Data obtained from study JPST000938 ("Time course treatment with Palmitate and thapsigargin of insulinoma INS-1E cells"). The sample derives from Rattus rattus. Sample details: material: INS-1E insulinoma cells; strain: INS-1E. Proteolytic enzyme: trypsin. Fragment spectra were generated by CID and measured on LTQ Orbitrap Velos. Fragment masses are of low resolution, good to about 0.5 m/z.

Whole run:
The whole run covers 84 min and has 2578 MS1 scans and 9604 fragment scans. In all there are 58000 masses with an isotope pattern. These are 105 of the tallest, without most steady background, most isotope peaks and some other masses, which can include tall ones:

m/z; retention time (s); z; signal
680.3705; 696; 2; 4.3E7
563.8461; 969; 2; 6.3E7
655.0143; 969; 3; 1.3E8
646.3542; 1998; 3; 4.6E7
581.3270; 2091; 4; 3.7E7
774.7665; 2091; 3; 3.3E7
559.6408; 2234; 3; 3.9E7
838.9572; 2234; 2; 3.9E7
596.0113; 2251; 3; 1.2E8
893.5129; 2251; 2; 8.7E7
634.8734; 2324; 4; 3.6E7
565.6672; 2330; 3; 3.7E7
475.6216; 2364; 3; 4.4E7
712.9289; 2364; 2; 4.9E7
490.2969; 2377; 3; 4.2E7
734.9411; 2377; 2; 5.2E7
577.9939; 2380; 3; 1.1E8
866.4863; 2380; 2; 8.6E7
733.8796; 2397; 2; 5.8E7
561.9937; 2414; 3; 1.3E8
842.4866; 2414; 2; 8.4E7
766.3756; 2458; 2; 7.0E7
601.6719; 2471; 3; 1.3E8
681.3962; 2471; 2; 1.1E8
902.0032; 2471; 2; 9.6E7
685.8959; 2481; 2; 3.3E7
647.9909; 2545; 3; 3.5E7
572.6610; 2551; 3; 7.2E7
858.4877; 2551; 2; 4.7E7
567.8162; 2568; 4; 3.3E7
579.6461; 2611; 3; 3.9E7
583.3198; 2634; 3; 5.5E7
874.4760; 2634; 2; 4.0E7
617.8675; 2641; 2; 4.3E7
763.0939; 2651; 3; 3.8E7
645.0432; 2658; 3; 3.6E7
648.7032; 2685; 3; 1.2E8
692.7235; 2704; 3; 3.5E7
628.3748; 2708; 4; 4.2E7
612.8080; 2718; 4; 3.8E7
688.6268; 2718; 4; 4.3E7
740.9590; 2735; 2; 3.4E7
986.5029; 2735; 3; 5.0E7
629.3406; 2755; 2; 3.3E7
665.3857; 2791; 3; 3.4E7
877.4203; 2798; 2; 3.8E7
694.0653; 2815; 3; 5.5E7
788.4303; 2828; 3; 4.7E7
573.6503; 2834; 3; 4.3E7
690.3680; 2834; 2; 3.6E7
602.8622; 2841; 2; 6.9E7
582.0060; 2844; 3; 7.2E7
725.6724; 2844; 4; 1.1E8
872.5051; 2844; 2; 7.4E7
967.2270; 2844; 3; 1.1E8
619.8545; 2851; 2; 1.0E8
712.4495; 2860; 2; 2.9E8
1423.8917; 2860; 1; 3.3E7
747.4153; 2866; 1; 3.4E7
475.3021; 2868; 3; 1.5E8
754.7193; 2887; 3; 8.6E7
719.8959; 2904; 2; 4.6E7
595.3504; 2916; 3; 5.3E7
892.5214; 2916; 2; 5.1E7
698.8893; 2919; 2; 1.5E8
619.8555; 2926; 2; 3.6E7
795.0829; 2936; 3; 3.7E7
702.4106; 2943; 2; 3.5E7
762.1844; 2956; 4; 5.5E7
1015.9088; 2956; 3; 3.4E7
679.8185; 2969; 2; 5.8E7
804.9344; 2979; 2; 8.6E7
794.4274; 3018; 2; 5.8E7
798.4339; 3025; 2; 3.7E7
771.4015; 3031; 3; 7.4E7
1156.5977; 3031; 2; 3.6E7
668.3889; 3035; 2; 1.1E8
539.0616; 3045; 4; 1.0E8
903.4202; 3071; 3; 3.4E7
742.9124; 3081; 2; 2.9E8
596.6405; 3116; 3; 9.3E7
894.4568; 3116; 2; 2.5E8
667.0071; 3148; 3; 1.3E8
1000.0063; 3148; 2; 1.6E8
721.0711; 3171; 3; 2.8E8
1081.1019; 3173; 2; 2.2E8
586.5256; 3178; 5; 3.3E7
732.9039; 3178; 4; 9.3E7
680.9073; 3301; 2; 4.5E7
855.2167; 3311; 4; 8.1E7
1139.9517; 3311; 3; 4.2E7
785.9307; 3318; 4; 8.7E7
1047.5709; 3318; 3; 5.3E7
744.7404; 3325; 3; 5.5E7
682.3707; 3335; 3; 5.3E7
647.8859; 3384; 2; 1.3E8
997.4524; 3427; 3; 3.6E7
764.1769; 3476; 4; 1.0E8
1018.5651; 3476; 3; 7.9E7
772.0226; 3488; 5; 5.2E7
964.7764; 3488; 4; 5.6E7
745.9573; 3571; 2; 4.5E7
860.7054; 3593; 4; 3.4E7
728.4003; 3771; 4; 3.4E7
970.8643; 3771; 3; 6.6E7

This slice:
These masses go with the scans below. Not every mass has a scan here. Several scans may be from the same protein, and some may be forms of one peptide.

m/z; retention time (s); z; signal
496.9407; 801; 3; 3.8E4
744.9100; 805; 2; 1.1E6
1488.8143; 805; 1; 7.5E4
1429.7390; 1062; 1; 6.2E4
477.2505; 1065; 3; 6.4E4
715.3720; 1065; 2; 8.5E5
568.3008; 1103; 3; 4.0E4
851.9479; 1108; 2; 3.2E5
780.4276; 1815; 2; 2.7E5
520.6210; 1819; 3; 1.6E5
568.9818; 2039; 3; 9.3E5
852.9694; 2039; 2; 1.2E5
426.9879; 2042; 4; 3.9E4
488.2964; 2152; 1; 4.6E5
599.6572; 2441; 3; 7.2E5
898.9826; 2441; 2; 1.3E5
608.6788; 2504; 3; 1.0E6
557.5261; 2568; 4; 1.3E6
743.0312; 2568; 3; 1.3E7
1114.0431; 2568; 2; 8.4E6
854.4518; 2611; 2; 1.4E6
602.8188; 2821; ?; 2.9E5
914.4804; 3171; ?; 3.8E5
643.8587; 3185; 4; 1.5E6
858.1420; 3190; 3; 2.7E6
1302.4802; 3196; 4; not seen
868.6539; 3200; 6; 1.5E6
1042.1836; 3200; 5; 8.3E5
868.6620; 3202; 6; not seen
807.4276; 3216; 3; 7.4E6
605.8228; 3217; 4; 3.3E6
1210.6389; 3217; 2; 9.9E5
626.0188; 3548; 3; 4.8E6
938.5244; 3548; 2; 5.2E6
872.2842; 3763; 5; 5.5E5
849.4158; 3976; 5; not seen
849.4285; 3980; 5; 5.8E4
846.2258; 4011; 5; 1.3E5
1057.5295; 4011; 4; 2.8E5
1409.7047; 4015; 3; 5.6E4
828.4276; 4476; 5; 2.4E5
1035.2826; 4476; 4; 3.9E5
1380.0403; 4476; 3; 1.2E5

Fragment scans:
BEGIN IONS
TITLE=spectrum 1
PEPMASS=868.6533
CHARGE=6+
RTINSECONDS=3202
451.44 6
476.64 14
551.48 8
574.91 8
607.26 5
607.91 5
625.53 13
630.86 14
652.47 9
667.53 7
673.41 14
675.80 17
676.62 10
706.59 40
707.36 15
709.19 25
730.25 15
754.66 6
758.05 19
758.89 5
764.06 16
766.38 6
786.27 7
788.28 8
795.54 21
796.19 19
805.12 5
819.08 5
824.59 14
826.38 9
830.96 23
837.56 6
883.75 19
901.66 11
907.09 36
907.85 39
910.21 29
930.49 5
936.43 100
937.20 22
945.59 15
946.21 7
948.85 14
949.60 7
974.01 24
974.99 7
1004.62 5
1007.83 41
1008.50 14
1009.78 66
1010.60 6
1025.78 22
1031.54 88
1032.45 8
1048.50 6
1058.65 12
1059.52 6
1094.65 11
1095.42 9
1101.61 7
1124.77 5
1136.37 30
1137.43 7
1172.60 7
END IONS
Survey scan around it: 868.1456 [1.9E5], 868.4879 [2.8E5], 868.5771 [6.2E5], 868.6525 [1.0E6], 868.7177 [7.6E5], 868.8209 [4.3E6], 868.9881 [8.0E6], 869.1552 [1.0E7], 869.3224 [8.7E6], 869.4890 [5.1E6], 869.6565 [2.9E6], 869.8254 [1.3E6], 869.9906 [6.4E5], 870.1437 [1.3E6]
Marked peaks:
  451.44 y1
  883.75 y2
  1101.61 y4
  551.48 y4 2+
  652.47 y6 2+
  709.19 y7 2+
  907.85 y11 2+
  907.09 y17 3+
  574.91 b5 2+
  625.53 b6 2+
  910.21 b11 2+
  945.59 b12 2+
  1009.78 b13 2+
  1094.65 b15 2+
Best hit: [+304.2054]-QSK[+304.2054]PVTTPEEIAQVATISANGDK[+304.2054]DIGNIISDAM[+15.9949]K[+304.2054]K[+304.2054] (high, 99%)
Protein: 60 kDa heat shock protein, mitochondrial (Hspd1, P63039, Rattus norvegicus)

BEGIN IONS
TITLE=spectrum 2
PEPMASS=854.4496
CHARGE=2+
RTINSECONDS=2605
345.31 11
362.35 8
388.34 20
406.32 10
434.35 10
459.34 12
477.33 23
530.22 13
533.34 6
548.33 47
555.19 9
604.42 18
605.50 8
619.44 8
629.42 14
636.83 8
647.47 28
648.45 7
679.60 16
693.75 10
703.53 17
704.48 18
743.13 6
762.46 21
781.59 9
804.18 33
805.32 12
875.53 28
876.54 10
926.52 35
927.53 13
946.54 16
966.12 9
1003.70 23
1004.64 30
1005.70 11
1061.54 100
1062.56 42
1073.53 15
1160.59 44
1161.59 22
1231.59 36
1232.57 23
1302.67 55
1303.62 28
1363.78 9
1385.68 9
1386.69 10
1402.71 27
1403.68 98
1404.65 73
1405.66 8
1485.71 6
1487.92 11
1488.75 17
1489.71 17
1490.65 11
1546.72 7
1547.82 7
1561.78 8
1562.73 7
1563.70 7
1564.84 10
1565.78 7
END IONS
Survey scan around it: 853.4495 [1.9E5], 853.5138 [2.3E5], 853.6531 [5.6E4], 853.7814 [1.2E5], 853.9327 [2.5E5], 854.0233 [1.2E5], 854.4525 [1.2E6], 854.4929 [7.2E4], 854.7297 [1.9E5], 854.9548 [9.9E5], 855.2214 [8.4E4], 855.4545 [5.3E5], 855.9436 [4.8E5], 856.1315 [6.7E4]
Marked peaks:
  345.31 y3
  762.46 y6
  875.53 y7
  1004.64 y8
  1061.54 y9
  1160.59 y10
  1231.59 y11
  1302.67 y12
  406.32 b1
  477.33 b2
  548.33 b3
  647.47 b4
  704.48 b5
  946.54 b7
  1363.78 b10
  459.34 b2-H2O
  629.42 b4-H2O
  1402.71 b11-H2O
  1403.68 b11-NH3
  619.44 a4
  648.45 b4 iso1
  876.54 y7 iso1
  1005.70 y8 iso1
  1062.56 y9 iso1
  1161.59 y10 iso1
  1232.57 y11 iso1
  1303.62 y12 iso1
  1404.65 b11-NH3 iso1
Best hit: [+304.2054]-TAAVGEIC[+57.0215]QEGLR (high, 99%)
Protein: tRNA (guanine(26)-N(2))-dimethyltransferase (Trmt1, A0A140UHW6, Rattus norvegicus)

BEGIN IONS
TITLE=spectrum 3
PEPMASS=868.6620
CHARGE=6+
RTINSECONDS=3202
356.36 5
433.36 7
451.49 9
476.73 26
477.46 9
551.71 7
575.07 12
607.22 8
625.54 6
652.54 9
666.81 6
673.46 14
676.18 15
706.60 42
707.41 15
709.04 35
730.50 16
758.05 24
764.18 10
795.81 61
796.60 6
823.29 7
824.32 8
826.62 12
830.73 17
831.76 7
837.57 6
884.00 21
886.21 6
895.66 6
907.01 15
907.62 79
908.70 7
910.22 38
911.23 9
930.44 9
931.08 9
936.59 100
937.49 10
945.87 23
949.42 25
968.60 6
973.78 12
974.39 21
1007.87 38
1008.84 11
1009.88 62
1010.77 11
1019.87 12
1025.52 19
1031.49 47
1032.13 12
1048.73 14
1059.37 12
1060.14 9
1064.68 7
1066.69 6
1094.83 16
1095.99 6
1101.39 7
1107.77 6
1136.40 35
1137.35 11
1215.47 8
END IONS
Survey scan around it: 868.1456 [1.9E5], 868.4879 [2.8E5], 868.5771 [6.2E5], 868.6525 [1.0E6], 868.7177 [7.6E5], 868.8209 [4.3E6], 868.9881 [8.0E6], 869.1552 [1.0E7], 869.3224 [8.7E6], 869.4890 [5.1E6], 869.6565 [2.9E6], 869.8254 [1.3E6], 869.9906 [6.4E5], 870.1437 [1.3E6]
The same precursor as scan 1 and at about the same time. The peaks in common include that scan's b12 2+, b13 2+, b15 2+, y1, y6 2+, y7 2+, y11 2+ and y17 3+.
Marked peaks:
  451.49 y1
  652.54 y6 2+
  709.04 y7 2+
  907.62 y11 2+
  907.01 y17 3+
  973.78 y19 3+
  476.73 b3 2+
  575.07 b5 2+
  625.54 b6 2+
  676.18 b7 2+
  910.22 b11 2+
  945.87 b12 2+
  1009.88 b13 2+
  1059.37 b14 2+
  1094.83 b15 2+
Best hit: [+304.2054]-QSK[+304.2054]PVTTPEEIAQVATISANGDK[+304.2054]DIGNIISDAM[+15.9949]K[+304.2054]K[+304.2054] (high, 99%)
Protein: 60 kDa heat shock protein, mitochondrial (Hspd1, P63039, Rattus norvegicus)

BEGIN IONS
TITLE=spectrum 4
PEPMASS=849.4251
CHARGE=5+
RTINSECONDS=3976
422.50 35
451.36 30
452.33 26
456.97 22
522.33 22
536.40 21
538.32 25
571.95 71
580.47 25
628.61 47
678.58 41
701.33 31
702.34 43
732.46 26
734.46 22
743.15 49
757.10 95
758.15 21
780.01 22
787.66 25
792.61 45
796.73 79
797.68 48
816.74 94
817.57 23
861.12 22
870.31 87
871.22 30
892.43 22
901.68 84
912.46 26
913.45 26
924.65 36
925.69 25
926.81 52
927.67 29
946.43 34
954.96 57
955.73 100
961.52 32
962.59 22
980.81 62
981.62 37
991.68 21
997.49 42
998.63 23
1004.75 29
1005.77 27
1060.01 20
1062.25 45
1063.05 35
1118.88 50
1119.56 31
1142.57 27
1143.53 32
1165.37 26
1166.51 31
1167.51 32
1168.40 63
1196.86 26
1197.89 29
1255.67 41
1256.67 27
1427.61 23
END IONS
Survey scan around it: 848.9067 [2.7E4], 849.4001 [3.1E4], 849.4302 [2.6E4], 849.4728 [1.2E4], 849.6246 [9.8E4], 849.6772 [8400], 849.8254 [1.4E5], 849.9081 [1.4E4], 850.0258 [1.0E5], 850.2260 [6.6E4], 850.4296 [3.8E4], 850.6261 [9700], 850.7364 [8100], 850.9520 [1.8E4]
Marked peaks:
  451.36 y1
  522.33 y2
  1004.75 y15 2+
  580.47 b2
  924.65 b6
  536.40 b7 2+
  1255.67 b9
  1062.25 b16 2+
  1118.88 b17 2+
  1168.40 b18 2+
  1196.86 b19 2+
  1142.57 b8 or y17 2+
  925.69 b6 iso1
  1256.67 b9 iso1
Best hit: [+304.2054]-FQSSAVM[+15.9949]ALQEAC[+57.0215]ESYLVGLFEDTNLC[+57.0215]AIH[+15.9949]AK[+304.2054] (very low, 35%); else something unlisted (medium, 65%)
Protein: a variant or close relative of Histone H3 (H3c13, A6KLN8, Rattus norvegicus), if the peptide is right

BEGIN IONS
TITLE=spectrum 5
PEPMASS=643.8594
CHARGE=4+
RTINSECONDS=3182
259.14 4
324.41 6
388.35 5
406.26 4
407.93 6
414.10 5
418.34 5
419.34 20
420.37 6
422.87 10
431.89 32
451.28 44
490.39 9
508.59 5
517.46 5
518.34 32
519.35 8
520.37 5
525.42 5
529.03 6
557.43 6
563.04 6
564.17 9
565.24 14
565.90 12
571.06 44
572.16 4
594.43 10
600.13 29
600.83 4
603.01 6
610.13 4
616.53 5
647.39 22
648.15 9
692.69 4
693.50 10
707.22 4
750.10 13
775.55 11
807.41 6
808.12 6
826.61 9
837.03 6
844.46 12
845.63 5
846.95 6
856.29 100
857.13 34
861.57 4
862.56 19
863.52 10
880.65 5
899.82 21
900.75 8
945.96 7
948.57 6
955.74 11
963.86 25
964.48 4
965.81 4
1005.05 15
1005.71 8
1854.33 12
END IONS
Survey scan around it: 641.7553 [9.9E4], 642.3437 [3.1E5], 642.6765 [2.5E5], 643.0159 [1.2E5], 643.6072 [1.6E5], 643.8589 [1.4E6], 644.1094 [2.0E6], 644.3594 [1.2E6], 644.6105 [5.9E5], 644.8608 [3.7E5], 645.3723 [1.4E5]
Marked peaks:
  451.28 y1
  564.17 y2
  407.93 y4 2+
  693.50 y9 2+
  750.10 y10 2+
  807.41 y11 2+
  856.29 y12 2+
  571.06 y12 3+
  899.82 y13 2+
  600.13 y13 3+
  963.86 y14 2+
  419.34 b1
  518.34 b2
  647.39 b3
  775.55 b4
  862.56 b5
  431.89 b5 2+
  594.43 b8 2+
  948.57 b14 2+
  1005.05 b15 2+
  846.95 y12-H2O 2+
  565.24 y12-H2O 3+
  844.46 b5-H2O
  490.39 a2
  420.37 b1 iso1
  519.35 b2 iso1
  845.63 b5-H2O iso1
  863.52 b5 iso1
Best hit: [+304.2054]-NVEQSPDLQDQLSHLLK[+304.2054] (high, 99%)
Protein: BLOC-1-related complex subunit 7 (Borcs7, A6JHN6, Rattus norvegicus)

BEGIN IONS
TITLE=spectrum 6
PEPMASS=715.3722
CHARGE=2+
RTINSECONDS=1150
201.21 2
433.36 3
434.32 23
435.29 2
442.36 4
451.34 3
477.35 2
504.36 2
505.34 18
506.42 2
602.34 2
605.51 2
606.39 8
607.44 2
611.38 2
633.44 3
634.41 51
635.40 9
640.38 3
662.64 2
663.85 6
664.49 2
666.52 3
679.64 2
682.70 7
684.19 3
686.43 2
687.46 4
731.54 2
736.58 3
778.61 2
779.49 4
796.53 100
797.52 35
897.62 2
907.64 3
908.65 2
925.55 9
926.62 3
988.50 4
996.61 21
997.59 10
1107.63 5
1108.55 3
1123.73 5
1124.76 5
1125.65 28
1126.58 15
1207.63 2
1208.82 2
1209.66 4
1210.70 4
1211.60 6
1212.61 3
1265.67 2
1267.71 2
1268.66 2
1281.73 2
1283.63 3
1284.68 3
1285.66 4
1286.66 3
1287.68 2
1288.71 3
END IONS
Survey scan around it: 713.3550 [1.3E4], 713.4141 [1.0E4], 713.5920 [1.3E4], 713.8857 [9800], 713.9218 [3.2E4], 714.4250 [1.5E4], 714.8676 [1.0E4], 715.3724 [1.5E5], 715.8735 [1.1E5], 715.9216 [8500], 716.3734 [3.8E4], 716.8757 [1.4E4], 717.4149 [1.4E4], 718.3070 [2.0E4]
Marked peaks:
  442.36 y4
  602.34 y5
  796.53 y7
  925.55 y8
  996.61 y9
  434.32 b1
  505.34 b2
  634.41 b3
  731.54 b4
  988.50 b6
  779.49 y7-NH3
  477.35 a2
  606.39 a3
  435.29 b1 iso1
  506.42 b2 iso1
  635.40 b3 iso1
  797.52 y7 iso1
  926.62 y8 iso1
  997.59 y9 iso1
Best hit: [+304.2054]-EAEPPC[+57.0215]PVAR (high, 99%)
Protein: Opioid growth factor receptor (Ogfr, Q9QXY4, Rattus norvegicus)

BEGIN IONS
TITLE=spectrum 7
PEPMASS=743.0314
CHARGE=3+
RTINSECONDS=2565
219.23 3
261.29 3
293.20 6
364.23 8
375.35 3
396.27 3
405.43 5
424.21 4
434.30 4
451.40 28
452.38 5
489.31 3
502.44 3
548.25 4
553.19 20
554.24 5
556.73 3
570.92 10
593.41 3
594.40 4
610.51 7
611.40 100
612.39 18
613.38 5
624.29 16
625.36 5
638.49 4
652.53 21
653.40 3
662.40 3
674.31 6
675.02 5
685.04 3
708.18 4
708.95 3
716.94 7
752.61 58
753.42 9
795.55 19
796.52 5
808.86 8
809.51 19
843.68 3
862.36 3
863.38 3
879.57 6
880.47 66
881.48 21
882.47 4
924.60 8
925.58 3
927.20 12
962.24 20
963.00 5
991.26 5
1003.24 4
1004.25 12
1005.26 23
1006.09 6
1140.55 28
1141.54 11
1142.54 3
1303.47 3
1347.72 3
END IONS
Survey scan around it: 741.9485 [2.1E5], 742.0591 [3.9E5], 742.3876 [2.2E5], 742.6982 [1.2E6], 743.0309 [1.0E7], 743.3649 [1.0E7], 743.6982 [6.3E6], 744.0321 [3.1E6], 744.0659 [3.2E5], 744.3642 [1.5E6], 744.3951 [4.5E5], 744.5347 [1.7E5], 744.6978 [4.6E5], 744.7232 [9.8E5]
Marked peaks:
  451.40 y1
  611.40 y2
  795.55 y4
  924.60 y5
  1347.72 y8
  434.30 b1
  548.25 b2
  662.40 b3
  809.51 b4
  880.47 b5
  489.31 b6 2+
  1140.55 b7
  570.92 b7 2+
  652.53 b8 2+
  716.94 b9 2+
  752.61 b10 2+
  808.86 b11 2+
  593.41 y2-H2O
  594.40 y2-NH3
  452.38 y1 iso1
  612.39 y2 iso1
  796.52 y4 iso1
  881.48 b5 iso1
  925.58 y5 iso1
  1141.54 b7 iso1
Best hit: [+304.2054]-ENNM[+15.9949]APYYEALC[+57.0215]K[+304.2054] (fairly high, 90%)
Protein: 26S proteasome non-ATPase regulatory subunit 6 (Psmd6, Q6PCT9, Rattus norvegicus)

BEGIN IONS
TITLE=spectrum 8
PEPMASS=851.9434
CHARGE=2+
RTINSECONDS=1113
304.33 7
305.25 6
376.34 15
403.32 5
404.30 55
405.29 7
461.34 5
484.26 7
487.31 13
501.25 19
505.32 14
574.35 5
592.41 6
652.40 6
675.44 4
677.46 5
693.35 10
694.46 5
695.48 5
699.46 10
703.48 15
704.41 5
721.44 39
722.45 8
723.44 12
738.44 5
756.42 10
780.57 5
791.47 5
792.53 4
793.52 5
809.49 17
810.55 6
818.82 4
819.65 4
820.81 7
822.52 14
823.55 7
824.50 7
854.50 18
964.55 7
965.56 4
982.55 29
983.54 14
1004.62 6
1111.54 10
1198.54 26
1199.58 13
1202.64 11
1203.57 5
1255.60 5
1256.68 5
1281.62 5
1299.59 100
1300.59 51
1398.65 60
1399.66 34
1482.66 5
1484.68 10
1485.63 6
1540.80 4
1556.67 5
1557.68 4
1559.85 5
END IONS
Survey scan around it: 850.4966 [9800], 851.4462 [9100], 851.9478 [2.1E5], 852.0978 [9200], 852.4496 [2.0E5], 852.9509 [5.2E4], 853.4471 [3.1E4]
Marked peaks:
  501.25 y4
  699.46 y6
  756.42 y7
  982.55 y9
  1111.54 y10
  1198.54 y11
  1299.59 y12
  505.32 b2
  592.41 b3
  721.44 b4
  1004.62 b7
  1202.64 b9
  484.26 y4-NH3
  738.44 y7-H2O
  964.55 y9-H2O
  487.31 b2-H2O
  574.35 b3-H2O
  703.48 b4-H2O
  376.34 a1
  693.35 a4
  822.52 a5
  404.30 b1 or y3
  722.45 b4 iso1
  983.54 y9 iso1
  1199.58 y11 iso1
  1203.57 b9 iso1
  1300.59 y12 iso1
Best hit: [+304.2054]-VTSEEPGPTPQTR (high, 98%)
Protein: Enhancer trap locus 4 (Etl4, A0A8I6GEH8, Rattus norvegicus)

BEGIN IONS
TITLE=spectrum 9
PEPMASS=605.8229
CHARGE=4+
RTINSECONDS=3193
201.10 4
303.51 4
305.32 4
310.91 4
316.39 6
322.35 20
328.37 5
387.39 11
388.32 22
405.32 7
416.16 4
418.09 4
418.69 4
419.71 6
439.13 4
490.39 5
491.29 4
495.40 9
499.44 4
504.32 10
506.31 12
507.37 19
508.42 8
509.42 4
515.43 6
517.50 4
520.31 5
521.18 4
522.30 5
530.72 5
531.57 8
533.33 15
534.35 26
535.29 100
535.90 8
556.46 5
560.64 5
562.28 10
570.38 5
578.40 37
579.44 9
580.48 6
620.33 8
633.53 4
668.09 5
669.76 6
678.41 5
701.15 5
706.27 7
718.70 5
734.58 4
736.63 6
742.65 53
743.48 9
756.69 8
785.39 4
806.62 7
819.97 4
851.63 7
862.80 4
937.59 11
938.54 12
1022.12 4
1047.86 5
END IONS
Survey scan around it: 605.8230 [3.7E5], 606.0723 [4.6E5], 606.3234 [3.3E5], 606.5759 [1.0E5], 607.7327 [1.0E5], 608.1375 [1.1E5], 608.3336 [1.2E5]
Marked peaks:
  322.35 y2
  678.41 y6
  742.65 y10 2+
  495.40 y10 3+
  851.63 y11 2+
  533.33 b2
  937.59 b5
  490.39 y4-H2O
  515.43 b2-H2O
  562.28 y5-NH3 or y11-H2O 3+
Best hit: [+304.2054]-IDSVW[+31.9898]PFEK[+304.2054]VADAM[+15.9949]R (fairly high, 90%)
Protein: Synaptic vesicle membrane protein VAT-1 homolog (Vat1, Q3MIE4, Rattus norvegicus)

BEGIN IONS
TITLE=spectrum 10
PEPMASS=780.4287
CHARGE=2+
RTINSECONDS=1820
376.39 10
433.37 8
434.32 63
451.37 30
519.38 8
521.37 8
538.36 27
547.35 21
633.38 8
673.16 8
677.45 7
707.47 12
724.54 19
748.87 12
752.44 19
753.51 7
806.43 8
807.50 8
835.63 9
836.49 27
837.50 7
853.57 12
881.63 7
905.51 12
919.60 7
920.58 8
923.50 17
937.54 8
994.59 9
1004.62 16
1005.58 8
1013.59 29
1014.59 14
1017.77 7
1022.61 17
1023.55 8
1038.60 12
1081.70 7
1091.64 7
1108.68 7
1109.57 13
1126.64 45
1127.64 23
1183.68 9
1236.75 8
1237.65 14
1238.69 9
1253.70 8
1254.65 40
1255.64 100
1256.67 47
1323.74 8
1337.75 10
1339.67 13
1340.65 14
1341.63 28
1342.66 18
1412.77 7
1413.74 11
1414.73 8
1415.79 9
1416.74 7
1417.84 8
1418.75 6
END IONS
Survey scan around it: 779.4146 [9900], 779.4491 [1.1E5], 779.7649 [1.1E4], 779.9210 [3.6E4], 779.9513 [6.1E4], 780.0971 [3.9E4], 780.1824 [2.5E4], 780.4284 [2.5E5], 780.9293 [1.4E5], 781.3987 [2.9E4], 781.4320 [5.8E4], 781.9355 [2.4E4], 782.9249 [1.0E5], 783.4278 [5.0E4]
Marked peaks:
  451.37 y1
  538.36 y2
  724.54 y4
  853.57 y5
  1013.59 y6
  1126.64 y7
  434.32 b1
  547.35 b2
  707.47 b3
  836.49 b4
  923.50 b5
  1022.61 b6
  1109.57 b7
  433.37 y1-H2O
  521.37 y2-NH3
  1108.68 y7-H2O
  905.51 b5-H2O
  1004.62 b6-H2O
  1091.64 b7-H2O
  519.38 a2
  994.59 a6
  1081.70 a7
  837.50 b4 iso1
  1005.58 b6-H2O iso1
  1014.59 y6 iso1
  1023.55 b6 iso1
  1127.64 y7 iso1
Best hit: [+304.2054]-EIC[+57.0215]ESVSK[+304.2054] (high, 99%)
Protein: Bq135360 (Saal1, Q7TP01, Rattus norvegicus)

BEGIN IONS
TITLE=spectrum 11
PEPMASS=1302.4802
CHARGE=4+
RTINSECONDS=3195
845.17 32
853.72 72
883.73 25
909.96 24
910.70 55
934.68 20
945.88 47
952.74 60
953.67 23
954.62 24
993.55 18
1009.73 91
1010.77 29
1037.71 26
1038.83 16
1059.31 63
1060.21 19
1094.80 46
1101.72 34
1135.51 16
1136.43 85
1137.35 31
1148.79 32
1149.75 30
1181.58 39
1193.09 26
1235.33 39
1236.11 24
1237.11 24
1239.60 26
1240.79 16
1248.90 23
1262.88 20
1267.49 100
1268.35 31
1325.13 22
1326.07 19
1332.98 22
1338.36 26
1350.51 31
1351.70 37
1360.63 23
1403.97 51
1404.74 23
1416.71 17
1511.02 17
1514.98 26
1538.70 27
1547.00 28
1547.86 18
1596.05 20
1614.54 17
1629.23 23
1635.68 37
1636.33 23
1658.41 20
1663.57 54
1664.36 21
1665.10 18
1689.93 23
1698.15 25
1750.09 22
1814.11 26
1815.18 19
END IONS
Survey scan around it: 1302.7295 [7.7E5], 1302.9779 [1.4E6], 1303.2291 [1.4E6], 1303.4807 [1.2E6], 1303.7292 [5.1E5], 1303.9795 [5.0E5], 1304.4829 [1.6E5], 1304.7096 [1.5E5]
The same neutral mass as scan 1, at another charge and at about the same time. Shared peaks include scan 1's b12 2+, b13 2+, b15 2+, y2 and y4.
Marked peaks:
  883.73 y2
  1101.72 y4
  1416.71 y7
  1814.11 y11
  1267.49 y15 2+
  952.74 b3
  1148.79 b5
  853.72 b10 2+
  945.88 b12 2+
  1009.73 b13 2+
  1059.31 b14 2+
  1094.80 b15 2+
  934.68 b3-H2O
  953.67 b3 iso1
  1815.18 y11 iso1
Best hit: [+304.2054]-QSK[+304.2054]PVTTPEEIAQVATISANGDK[+304.2054]DIGNIISDAM[+15.9949]K[+304.2054]K[+304.2054] (fairly high, 90%)
Protein: 60 kDa heat shock protein, mitochondrial (Hspd1, P63039, Rattus norvegicus)

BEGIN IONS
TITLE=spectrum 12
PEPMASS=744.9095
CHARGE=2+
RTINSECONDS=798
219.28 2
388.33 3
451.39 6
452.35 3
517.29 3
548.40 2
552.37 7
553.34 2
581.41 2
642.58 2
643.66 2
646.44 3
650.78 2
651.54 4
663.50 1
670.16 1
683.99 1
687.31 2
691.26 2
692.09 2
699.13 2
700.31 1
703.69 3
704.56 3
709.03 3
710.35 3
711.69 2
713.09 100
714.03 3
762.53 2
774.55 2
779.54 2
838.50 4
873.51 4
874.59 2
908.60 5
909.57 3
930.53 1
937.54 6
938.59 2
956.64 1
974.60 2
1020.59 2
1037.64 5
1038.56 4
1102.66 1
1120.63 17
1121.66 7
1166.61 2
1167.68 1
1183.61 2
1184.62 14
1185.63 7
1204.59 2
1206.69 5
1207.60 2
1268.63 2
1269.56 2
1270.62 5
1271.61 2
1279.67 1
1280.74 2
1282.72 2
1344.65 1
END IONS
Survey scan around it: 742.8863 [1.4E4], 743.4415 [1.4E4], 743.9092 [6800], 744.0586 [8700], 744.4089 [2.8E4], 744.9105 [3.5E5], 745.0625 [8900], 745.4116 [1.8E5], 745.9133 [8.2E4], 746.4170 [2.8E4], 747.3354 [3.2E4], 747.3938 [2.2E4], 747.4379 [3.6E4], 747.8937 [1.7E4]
Marked peaks:
  451.39 y1
  552.37 y2
  651.54 y3
  779.54 y4
  908.60 y5
  1037.64 y6
  452.35 b1
  710.35 b3
  838.50 b4
  937.54 b5
  1038.56 b6
  938.59 b5 iso1
Best hit: [+304.2054]-M[+15.9949]EEQVTK[+304.2054] (fairly high, 90%)
Protein: Cappuccino homolog (Mouse) (Bloc1s4, A6IJX8, Rattus norvegicus)

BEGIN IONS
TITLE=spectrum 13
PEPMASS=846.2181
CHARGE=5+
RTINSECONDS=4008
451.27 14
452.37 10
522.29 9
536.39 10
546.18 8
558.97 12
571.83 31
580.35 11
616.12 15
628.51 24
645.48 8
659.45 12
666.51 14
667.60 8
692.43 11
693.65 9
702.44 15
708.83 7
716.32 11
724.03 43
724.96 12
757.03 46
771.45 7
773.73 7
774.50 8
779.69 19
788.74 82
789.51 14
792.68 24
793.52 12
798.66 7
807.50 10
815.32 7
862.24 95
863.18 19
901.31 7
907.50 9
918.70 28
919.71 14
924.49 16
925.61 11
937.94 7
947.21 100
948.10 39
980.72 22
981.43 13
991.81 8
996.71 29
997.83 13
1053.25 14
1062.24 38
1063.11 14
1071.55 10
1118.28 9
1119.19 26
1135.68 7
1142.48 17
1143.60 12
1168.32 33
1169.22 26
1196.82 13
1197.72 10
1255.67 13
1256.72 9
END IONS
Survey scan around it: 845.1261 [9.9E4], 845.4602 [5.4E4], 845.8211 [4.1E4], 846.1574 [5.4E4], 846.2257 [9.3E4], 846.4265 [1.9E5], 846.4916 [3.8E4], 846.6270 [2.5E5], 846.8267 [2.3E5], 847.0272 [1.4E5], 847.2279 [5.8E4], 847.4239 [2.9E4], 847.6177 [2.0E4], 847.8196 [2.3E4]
Marked peaks:
  451.27 y1
  522.29 y2
  659.45 y3
  558.97 y7 2+
  616.12 y8 2+
  666.51 y9 2+
  724.03 y10 2+
  788.74 y11 2+
  862.24 y12 2+
  918.70 y13 2+
  947.21 y14 2+
  996.71 y15 2+
  991.81 y23 3+
  580.35 b2
  924.49 b6
  1071.55 b7
  1142.48 b8
  571.83 b8 2+
  1255.67 b9
  1062.24 b16 2+
  1168.32 b18 2+
  1196.82 b19 2+
  807.50 b5-H2O
  907.50 b6-NH3
  757.03 y17 3+ or b11 2+
  925.61 b6 iso1
  1143.60 b8 iso1
  1256.72 b9 iso1
Best hit: [+304.2054]-FQSSAVM[+15.9949]ALQEAC[+57.0215]ESYLVGLFEDTNLC[+57.0215]AIHAK[+304.2054] (fairly high, 90%)
Protein: a variant or close relative of Histone H3 (H3c13, A6KLN8, Rattus norvegicus)

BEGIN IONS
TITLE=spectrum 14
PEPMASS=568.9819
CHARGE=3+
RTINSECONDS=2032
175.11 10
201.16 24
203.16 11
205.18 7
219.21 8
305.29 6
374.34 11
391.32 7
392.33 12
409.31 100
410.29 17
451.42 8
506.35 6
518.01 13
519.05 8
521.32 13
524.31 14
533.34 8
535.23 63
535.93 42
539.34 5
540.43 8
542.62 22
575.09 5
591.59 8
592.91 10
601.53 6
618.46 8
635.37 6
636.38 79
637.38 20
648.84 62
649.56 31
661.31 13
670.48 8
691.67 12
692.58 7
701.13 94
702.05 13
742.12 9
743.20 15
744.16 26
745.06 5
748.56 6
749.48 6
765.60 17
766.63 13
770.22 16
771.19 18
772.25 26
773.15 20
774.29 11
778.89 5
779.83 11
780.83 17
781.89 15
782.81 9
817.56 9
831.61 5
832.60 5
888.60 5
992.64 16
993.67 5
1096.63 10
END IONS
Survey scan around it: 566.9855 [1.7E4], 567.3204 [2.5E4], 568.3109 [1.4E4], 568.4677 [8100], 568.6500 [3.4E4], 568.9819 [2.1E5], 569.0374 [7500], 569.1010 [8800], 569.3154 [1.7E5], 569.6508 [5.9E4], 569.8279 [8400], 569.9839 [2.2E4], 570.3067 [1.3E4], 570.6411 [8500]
Marked peaks:
  175.11 y1
  409.31 y3
  205.18 y3 2+
  524.31 y4
  535.23 y6 2+
  592.91 y7 2+
  392.33 b1
  521.32 b2
  636.38 b3
  749.48 b4
  591.59 b5 2+
  648.84 b6 2+
  391.32 y3-H2O
  506.35 y4-H2O
  618.46 b3-H2O
  410.29 y3 iso1
  637.38 b3 iso1
Best hit: [+304.2054]-SEDIK[+304.2054]DFSR (high, 99%)
Protein: Disintegrin and metalloproteinase domain-containing protein 17 (Adam17, Q9Z1K9, Rattus norvegicus)

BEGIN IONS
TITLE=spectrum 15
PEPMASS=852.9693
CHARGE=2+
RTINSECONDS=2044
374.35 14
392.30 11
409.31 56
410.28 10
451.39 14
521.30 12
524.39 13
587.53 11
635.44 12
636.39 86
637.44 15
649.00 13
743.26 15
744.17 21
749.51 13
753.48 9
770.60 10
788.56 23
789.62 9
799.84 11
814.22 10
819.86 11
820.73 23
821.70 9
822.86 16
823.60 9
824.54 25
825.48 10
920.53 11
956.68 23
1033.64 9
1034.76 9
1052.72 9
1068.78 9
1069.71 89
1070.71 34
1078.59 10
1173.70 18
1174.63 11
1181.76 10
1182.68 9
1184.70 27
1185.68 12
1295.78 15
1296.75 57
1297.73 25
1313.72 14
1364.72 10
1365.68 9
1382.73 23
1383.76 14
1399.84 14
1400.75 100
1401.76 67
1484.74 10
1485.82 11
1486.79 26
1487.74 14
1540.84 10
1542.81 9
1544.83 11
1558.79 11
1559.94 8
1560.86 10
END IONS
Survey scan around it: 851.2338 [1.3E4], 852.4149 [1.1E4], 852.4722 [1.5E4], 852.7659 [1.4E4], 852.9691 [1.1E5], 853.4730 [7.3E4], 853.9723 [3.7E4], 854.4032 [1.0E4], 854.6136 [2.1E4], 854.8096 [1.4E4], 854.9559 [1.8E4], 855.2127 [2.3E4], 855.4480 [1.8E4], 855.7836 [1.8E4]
Same neutral mass as scan 14, in a different charge state and at about the same time. The peaks in common include that scan's b1, b2, b3, b4, y3 and y4.
Marked peaks:
  409.31 y3
  524.39 y4
  956.68 y5
  1069.71 y6
  1184.70 y7
  1313.72 y8
  392.30 b1
  521.30 b2
  636.39 b3
  749.51 b4
  1181.76 b5
  1296.75 b6
  1295.78 y8-H2O
  410.28 y3 iso1
  637.44 b3 iso1
  1070.71 y6 iso1
  1182.68 b5 iso1
  1185.68 y7 iso1
  1297.73 b6 iso1
Best hit: [+304.2054]-SEDIK[+304.2054]DFSR (high, 99%)
Protein: Disintegrin and metalloproteinase domain-containing protein 17 (Adam17, Q9Z1K9, Rattus norvegicus)

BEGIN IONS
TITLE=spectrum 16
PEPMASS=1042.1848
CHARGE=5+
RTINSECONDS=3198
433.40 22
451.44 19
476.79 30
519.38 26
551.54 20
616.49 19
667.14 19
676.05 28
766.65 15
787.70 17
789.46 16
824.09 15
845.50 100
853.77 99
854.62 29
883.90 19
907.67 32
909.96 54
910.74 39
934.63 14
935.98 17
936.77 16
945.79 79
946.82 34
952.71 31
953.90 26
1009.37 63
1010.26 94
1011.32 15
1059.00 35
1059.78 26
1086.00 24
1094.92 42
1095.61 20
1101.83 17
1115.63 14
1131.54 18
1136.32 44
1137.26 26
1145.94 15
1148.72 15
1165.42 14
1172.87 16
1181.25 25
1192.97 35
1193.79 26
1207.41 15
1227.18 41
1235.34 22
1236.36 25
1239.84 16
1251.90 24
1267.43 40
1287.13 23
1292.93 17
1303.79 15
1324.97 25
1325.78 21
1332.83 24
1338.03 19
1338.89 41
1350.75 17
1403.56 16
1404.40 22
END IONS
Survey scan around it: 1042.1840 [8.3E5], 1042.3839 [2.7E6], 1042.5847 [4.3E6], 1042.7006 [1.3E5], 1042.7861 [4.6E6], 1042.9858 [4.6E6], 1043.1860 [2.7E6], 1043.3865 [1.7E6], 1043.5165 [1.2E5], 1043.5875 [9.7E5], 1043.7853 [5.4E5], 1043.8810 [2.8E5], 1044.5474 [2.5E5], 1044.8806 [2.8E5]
The same neutral mass as scan 11, in a different charge state and at about the same time. Shared peaks include scan 11's b3, b5, b10 2+, b12 2+, b14 2+, b15 2+, y4 and y15 2+.
Marked peaks:
  451.44 y1
  1101.83 y4
  551.54 y4 2+
  1303.79 y6
  907.67 y11 2+
  1181.25 y13 2+
  1267.43 y15 2+
  1403.56 y18 2+
  952.71 b3
  476.79 b3 2+
  1148.72 b5
  1350.75 b7
  676.05 b7 2+
  853.77 b10 2+
  909.96 b11 2+
  945.79 b12 2+
  1059.00 b14 2+
  1094.92 b15 2+
  1338.03 b20 2+
  934.63 b3-H2O
  1332.83 b7-H2O
  1236.36 b18-H2O 2+
  433.40 b1 or y1-H2O
Best hit: [+304.2054]-QSK[+304.2054]PVTTPEEIAQVATISANGDK[+304.2054]DIGNIISDAM[+15.9949]K[+304.2054]K[+304.2054] (high, 99%)
Protein: 60 kDa heat shock protein, mitochondrial (Hspd1, P63039, Rattus norvegicus)

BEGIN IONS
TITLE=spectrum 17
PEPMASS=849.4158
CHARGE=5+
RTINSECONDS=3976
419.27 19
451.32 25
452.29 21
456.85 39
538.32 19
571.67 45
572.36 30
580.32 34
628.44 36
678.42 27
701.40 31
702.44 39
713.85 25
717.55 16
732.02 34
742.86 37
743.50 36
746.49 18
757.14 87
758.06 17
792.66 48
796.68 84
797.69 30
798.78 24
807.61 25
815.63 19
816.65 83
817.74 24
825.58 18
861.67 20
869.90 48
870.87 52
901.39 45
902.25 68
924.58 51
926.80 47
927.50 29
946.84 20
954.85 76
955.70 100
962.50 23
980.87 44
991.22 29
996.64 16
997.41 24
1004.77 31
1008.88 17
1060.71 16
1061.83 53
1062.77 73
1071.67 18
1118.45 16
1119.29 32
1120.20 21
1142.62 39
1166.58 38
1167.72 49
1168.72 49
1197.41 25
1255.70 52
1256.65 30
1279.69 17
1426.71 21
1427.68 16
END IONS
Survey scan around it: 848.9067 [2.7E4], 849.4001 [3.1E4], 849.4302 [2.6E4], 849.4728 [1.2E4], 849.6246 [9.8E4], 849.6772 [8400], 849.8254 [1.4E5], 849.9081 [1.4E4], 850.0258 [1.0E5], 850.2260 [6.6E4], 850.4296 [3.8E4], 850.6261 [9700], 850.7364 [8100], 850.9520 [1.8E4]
Marked peaks:
  451.32 y1
  732.02 y10 2+
  796.68 y11 2+
  926.80 y13 2+
  1004.77 y15 2+
  580.32 b2
  825.58 b5
  924.58 b6
  1071.67 b7
  1255.70 b9
  1118.45 b17 2+
  1142.62 b8 or y17 2+
  1256.65 b9 iso1
Best hit: [+304.2054]-FQSSAVM[+15.9949]ALQEAC[+57.0215]ESYLVGLFEDTNLC[+57.0215]AIH[+15.9949]AK[+304.2054] (very low, 30%); else something unlisted (medium, 70%)
Protein: a variant or close relative of Histone H3 (H3c13, A6KLN8, Rattus norvegicus), if the peptide is right

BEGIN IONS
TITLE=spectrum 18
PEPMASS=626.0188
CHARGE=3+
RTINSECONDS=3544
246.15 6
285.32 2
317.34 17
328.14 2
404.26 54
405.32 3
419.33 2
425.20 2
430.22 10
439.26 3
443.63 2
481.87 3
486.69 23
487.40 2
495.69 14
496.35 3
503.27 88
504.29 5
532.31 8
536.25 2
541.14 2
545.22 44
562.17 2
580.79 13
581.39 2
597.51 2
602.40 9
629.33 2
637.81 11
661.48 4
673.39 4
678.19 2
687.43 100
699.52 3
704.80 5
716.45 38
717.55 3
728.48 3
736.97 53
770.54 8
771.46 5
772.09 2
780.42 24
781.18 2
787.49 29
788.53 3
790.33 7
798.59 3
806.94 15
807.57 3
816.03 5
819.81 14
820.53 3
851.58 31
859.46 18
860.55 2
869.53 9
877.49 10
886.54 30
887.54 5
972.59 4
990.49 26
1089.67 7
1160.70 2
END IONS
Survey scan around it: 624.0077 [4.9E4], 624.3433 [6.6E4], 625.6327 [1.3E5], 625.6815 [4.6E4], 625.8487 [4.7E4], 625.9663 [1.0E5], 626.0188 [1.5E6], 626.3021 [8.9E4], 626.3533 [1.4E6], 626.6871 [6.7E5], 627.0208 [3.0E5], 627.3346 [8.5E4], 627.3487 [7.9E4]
Marked peaks:
  246.15 y2
  317.34 y3
  404.26 y4
  503.27 y5
  602.40 y6
  716.45 y7
  787.49 y8
  886.54 y9
  419.33 b1
  532.31 b2
  661.48 b3
  790.33 b4
  877.49 b5
  990.49 b6
  1089.67 b7
  545.22 b7 2+
  1160.70 b8
  580.79 b8 2+
  637.81 b9 2+
  687.43 b10 2+
  736.97 b11 2+
  780.42 b12 2+
  816.03 b13 2+
  851.58 b14 2+
  869.53 y9-NH3
  859.46 b5-H2O
  972.59 b6-H2O
  806.94 b13-H2O 2+
  405.32 y4 iso1
  717.55 y7 iso1
  788.53 y8 iso1
  860.55 b5-H2O iso1
  887.54 y9 iso1
Best hit: [+304.2054]-NIEESIVANVVSAAR (high, 99%)
Protein: Synaptopodin-2 (Synpo2, D4A702, Rattus norvegicus)

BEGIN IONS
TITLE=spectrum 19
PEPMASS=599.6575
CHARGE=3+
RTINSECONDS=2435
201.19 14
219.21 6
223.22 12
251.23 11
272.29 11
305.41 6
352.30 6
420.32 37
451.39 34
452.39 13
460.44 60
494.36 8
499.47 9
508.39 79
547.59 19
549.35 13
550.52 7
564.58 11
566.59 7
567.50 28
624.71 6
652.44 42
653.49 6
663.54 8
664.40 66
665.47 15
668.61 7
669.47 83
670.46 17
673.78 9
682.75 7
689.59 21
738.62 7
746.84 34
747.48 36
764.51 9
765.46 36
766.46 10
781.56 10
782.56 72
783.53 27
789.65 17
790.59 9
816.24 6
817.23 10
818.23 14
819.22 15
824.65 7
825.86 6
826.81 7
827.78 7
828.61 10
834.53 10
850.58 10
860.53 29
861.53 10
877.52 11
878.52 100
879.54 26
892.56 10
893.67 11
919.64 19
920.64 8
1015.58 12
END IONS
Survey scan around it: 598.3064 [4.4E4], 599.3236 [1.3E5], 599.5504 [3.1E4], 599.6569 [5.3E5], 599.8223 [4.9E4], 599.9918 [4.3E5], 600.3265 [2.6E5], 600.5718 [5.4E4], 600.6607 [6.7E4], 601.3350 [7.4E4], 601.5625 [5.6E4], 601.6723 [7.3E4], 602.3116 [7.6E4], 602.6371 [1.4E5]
Marked peaks:
  451.39 y1
  669.47 y2
  782.56 y3
  919.64 y4
  460.44 y4 2+
  567.50 y6 2+
  689.59 y8 2+
  420.32 b1
  549.35 b2
  664.40 b3
  765.46 b4
  878.52 b5
  1015.58 b6
  508.39 b6 2+
  673.78 b8 2+
  652.44 y2-NH3
  764.51 y3-H2O
  860.53 b5-H2O
  499.47 b6-H2O 2+
  452.39 y1 iso1
  653.49 y2-NH3 iso1
  665.47 b3 iso1
  670.46 y2 iso1
  766.46 b4 iso1
  783.53 y3 iso1
  861.53 b5-H2O iso1
  879.54 b5 iso1
  920.64 y4 iso1
Best hit: [+304.2054]-DEDTIHIW[+31.9898]K[+304.2054] (fairly high, 90%)
Protein: Plexin-B2 (Plxnb2, A6K7K6, Rattus norvegicus)

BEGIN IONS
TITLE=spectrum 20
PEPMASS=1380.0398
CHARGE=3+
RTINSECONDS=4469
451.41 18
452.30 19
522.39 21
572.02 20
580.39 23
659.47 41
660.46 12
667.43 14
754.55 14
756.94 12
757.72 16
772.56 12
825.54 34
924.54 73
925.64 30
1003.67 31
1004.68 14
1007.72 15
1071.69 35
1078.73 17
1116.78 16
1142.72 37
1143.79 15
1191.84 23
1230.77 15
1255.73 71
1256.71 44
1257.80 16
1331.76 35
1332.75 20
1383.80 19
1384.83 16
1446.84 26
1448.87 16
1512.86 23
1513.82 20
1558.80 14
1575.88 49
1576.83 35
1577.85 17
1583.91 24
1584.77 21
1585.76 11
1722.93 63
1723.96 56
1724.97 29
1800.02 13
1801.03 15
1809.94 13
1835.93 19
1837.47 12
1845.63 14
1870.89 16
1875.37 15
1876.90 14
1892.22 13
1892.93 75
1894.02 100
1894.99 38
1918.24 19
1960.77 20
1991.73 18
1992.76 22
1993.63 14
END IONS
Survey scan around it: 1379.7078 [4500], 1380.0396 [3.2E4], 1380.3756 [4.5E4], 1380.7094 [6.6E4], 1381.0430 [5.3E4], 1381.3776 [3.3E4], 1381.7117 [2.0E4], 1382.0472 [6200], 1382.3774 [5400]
Marked peaks:
  451.41 y1
  522.39 y2
  659.47 y3
  772.56 y4
  1003.67 y6
  1116.78 y7
  1230.77 y8
  1331.76 y9
  1446.84 y10
  1575.88 y11
  1722.93 y12
  1835.93 y13
  1892.93 y14
  452.30 b1
  580.39 b2
  667.43 b3
  825.54 b5
  924.54 b6
  1071.69 b7
  1142.72 b8
  572.02 b8 2+
  1255.73 b9
  1383.80 b10
  1512.86 b11
  1583.91 b12
  1870.89 b15
  1558.80 y11-NH3
  754.55 b4 or y4-H2O
  756.94 y17 3+ or b11 2+
  1800.02 b14 or b30-H2O 2+
  660.46 y3 iso1
  925.64 b6 iso1
  1004.68 y6 iso1
  1143.79 b8 iso1
  1256.71 b9 iso1
  1332.75 y9 iso1
  1384.83 b10 iso1
  1513.82 b11 iso1
  1576.83 y11 iso1
  1584.77 b12 iso1
  1723.96 y12 iso1
  1894.02 y14 iso1
Best hit: [+304.2054]-FQSSAVM[+15.9949]ALQEASEAYLVGLFEDTNLC[+57.0215]AIHAK[+304.2054] (high, 99%)
Protein: Histone H3 (H3c13, A6KLN8, Rattus norvegicus)

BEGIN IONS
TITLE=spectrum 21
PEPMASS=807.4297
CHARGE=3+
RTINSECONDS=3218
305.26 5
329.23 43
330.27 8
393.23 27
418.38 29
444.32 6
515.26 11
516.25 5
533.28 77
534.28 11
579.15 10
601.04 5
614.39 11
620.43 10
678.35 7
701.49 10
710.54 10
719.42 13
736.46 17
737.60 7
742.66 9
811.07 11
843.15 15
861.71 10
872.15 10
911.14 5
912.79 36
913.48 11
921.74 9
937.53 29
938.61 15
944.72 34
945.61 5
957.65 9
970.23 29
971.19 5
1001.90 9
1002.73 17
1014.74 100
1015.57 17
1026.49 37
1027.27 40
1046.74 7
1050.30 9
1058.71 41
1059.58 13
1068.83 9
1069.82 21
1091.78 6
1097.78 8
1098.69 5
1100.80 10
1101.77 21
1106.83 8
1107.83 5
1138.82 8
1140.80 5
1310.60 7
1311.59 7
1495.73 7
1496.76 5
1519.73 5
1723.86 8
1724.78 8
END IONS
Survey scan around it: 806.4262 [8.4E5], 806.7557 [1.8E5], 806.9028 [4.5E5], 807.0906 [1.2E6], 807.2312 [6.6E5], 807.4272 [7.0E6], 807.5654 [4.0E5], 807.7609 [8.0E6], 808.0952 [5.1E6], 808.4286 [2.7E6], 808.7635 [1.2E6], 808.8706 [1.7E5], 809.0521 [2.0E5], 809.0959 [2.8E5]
Same neutral mass as scan 9, at another charge and at about the same time. Shared peaks include scan 9's b2, b5, y6 and y10 2+.
Marked peaks:
  393.23 y3
  579.15 y5
  678.35 y6
  742.66 y10 2+
  601.04 y12 3+
  944.72 y13 2+
  1001.90 y14 2+
  418.38 b1
  533.28 b2
  620.43 b3
  719.42 b4
  937.53 b5
  1310.60 b8
  872.15 b9 2+
  921.74 b10 2+
  1014.74 b12 2+
  1050.30 b13 2+
  305.26 y2-NH3
  515.26 b2-H2O
  701.49 b4-H2O
  912.79 b10-H2O 2+
  534.28 b2 iso1
  938.61 b5 iso1
  1311.59 b8 iso1
Best hit: [+304.2054]-IDSVW[+31.9898]PFEK[+304.2054]VADAM[+15.9949]R (fairly high, 90%)
Protein: Synaptic vesicle membrane protein VAT-1 homolog (Vat1, Q3MIE4, Rattus norvegicus)

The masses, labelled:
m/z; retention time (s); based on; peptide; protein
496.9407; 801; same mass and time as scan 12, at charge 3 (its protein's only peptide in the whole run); [+304.2054]-M[+15.9949]EEQVTK[+304.2054]; Bloc1s4 (rests on one peptide)
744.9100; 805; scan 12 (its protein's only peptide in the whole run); [+304.2054]-M[+15.9949]EEQVTK[+304.2054]; Bloc1s4 (rests on one peptide)
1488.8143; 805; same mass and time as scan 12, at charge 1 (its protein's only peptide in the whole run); [+304.2054]-M[+15.9949]EEQVTK[+304.2054]; Bloc1s4 (rests on one peptide)
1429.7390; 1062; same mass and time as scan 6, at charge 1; [+304.2054]-EAEPPC[+57.0215]PVAR; Ogfr
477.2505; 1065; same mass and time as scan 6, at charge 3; [+304.2054]-EAEPPC[+57.0215]PVAR; Ogfr
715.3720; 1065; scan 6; [+304.2054]-EAEPPC[+57.0215]PVAR; Ogfr
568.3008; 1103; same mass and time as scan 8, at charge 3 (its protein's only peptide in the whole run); [+304.2054]-VTSEEPGPTPQTR; Etl4 (rests on one peptide)
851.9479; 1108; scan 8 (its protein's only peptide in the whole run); [+304.2054]-VTSEEPGPTPQTR; Etl4 (rests on one peptide)
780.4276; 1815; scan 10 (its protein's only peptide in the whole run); [+304.2054]-EIC[+57.0215]ESVSK[+304.2054]; Saal1 (rests on one peptide)
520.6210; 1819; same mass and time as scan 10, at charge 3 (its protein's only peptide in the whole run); [+304.2054]-EIC[+57.0215]ESVSK[+304.2054]; Saal1 (rests on one peptide)
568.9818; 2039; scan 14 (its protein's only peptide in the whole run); [+304.2054]-SEDIK[+304.2054]DFSR; Adam17 (rests on one peptide)
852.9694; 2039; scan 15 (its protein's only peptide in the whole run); [+304.2054]-SEDIK[+304.2054]DFSR; Adam17 (rests on one peptide)
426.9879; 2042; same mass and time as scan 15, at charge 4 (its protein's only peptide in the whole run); [+304.2054]-SEDIK[+304.2054]DFSR; Adam17 (rests on one peptide)
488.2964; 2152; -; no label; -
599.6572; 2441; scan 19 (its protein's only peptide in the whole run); [+304.2054]-DEDTIHIW[+31.9898]K[+304.2054]; Plxnb2 (rests on one peptide)
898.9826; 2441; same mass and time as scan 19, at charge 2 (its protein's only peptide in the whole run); [+304.2054]-DEDTIHIW[+31.9898]K[+304.2054]; Plxnb2 (rests on one peptide)
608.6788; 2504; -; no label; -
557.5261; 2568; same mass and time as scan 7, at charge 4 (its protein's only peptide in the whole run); [+304.2054]-ENNM[+15.9949]APYYEALC[+57.0215]K[+304.2054]; Psmd6 (rests on one peptide)
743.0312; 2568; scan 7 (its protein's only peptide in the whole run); [+304.2054]-ENNM[+15.9949]APYYEALC[+57.0215]K[+304.2054]; Psmd6 (rests on one peptide)
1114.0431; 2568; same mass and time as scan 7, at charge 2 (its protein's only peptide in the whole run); [+304.2054]-ENNM[+15.9949]APYYEALC[+57.0215]K[+304.2054]; Psmd6 (rests on one peptide)
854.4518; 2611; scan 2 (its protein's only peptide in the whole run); [+304.2054]-TAAVGEIC[+57.0215]QEGLR; Trmt1 (rests on one peptide)
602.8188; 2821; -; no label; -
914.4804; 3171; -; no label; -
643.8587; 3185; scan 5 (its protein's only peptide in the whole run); [+304.2054]-NVEQSPDLQDQLSHLLK[+304.2054]; Borcs7 (rests on one peptide)
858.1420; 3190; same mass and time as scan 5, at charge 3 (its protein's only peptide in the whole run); [+304.2054]-NVEQSPDLQDQLSHLLK[+304.2054]; Borcs7 (rests on one peptide)
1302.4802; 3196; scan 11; [+304.2054]-QSK[+304.2054]PVTTPEEIAQVATISANGDK[+304.2054]DIGNIISDAM[+15.9949]K[+304.2054]K[+304.2054]; Hspd1
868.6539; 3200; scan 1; [+304.2054]-QSK[+304.2054]PVTTPEEIAQVATISANGDK[+304.2054]DIGNIISDAM[+15.9949]K[+304.2054]K[+304.2054]; Hspd1
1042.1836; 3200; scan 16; [+304.2054]-QSK[+304.2054]PVTTPEEIAQVATISANGDK[+304.2054]DIGNIISDAM[+15.9949]K[+304.2054]K[+304.2054]; Hspd1
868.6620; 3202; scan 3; [+304.2054]-QSK[+304.2054]PVTTPEEIAQVATISANGDK[+304.2054]DIGNIISDAM[+15.9949]K[+304.2054]K[+304.2054]; Hspd1
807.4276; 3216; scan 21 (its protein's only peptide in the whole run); [+304.2054]-IDSVW[+31.9898]PFEK[+304.2054]VADAM[+15.9949]R; Vat1 (rests on one peptide)
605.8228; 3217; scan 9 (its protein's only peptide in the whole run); [+304.2054]-IDSVW[+31.9898]PFEK[+304.2054]VADAM[+15.9949]R; Vat1 (rests on one peptide)
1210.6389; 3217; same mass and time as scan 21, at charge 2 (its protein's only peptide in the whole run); [+304.2054]-IDSVW[+31.9898]PFEK[+304.2054]VADAM[+15.9949]R; Vat1 (rests on one peptide)
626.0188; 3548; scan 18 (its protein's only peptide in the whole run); [+304.2054]-NIEESIVANVVSAAR; Synpo2 (rests on one peptide)
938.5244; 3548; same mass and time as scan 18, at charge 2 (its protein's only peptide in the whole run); [+304.2054]-NIEESIVANVVSAAR; Synpo2 (rests on one peptide)
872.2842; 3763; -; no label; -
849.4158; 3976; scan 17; [+304.2054]-FQSSAVM[+15.9949]ALQEAC[+57.0215]ESYLVGLFEDTNLC[+57.0215]AIH[+15.9949]AK[+304.2054] (only a guess); a variant or close relative of H3c13, if the peptide is right
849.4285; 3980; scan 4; [+304.2054]-FQSSAVM[+15.9949]ALQEAC[+57.0215]ESYLVGLFEDTNLC[+57.0215]AIH[+15.9949]AK[+304.2054] (only a guess); a variant or close relative of H3c13, if the peptide is right
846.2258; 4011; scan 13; [+304.2054]-FQSSAVM[+15.9949]ALQEAC[+57.0215]ESYLVGLFEDTNLC[+57.0215]AIHAK[+304.2054]; a variant or close relative of H3c13
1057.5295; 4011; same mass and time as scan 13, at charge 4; [+304.2054]-FQSSAVM[+15.9949]ALQEAC[+57.0215]ESYLVGLFEDTNLC[+57.0215]AIHAK[+304.2054]; a variant or close relative of H3c13
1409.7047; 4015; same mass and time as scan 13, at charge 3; [+304.2054]-FQSSAVM[+15.9949]ALQEAC[+57.0215]ESYLVGLFEDTNLC[+57.0215]AIHAK[+304.2054]; a variant or close relative of H3c13
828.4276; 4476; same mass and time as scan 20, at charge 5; [+304.2054]-FQSSAVM[+15.9949]ALQEASEAYLVGLFEDTNLC[+57.0215]AIHAK[+304.2054]; H3c13
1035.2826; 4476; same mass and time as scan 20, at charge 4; [+304.2054]-FQSSAVM[+15.9949]ALQEASEAYLVGLFEDTNLC[+57.0215]AIHAK[+304.2054]; H3c13
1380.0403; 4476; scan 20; [+304.2054]-FQSSAVM[+15.9949]ALQEASEAYLVGLFEDTNLC[+57.0215]AIHAK[+304.2054]; H3c13

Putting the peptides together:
- Scans 13 and 20: 2 peptides of Histone H3 (H3c13, A6KLN8, Rattus norvegicus) or of its close relatives. Scans 4 and 17 may belong here too.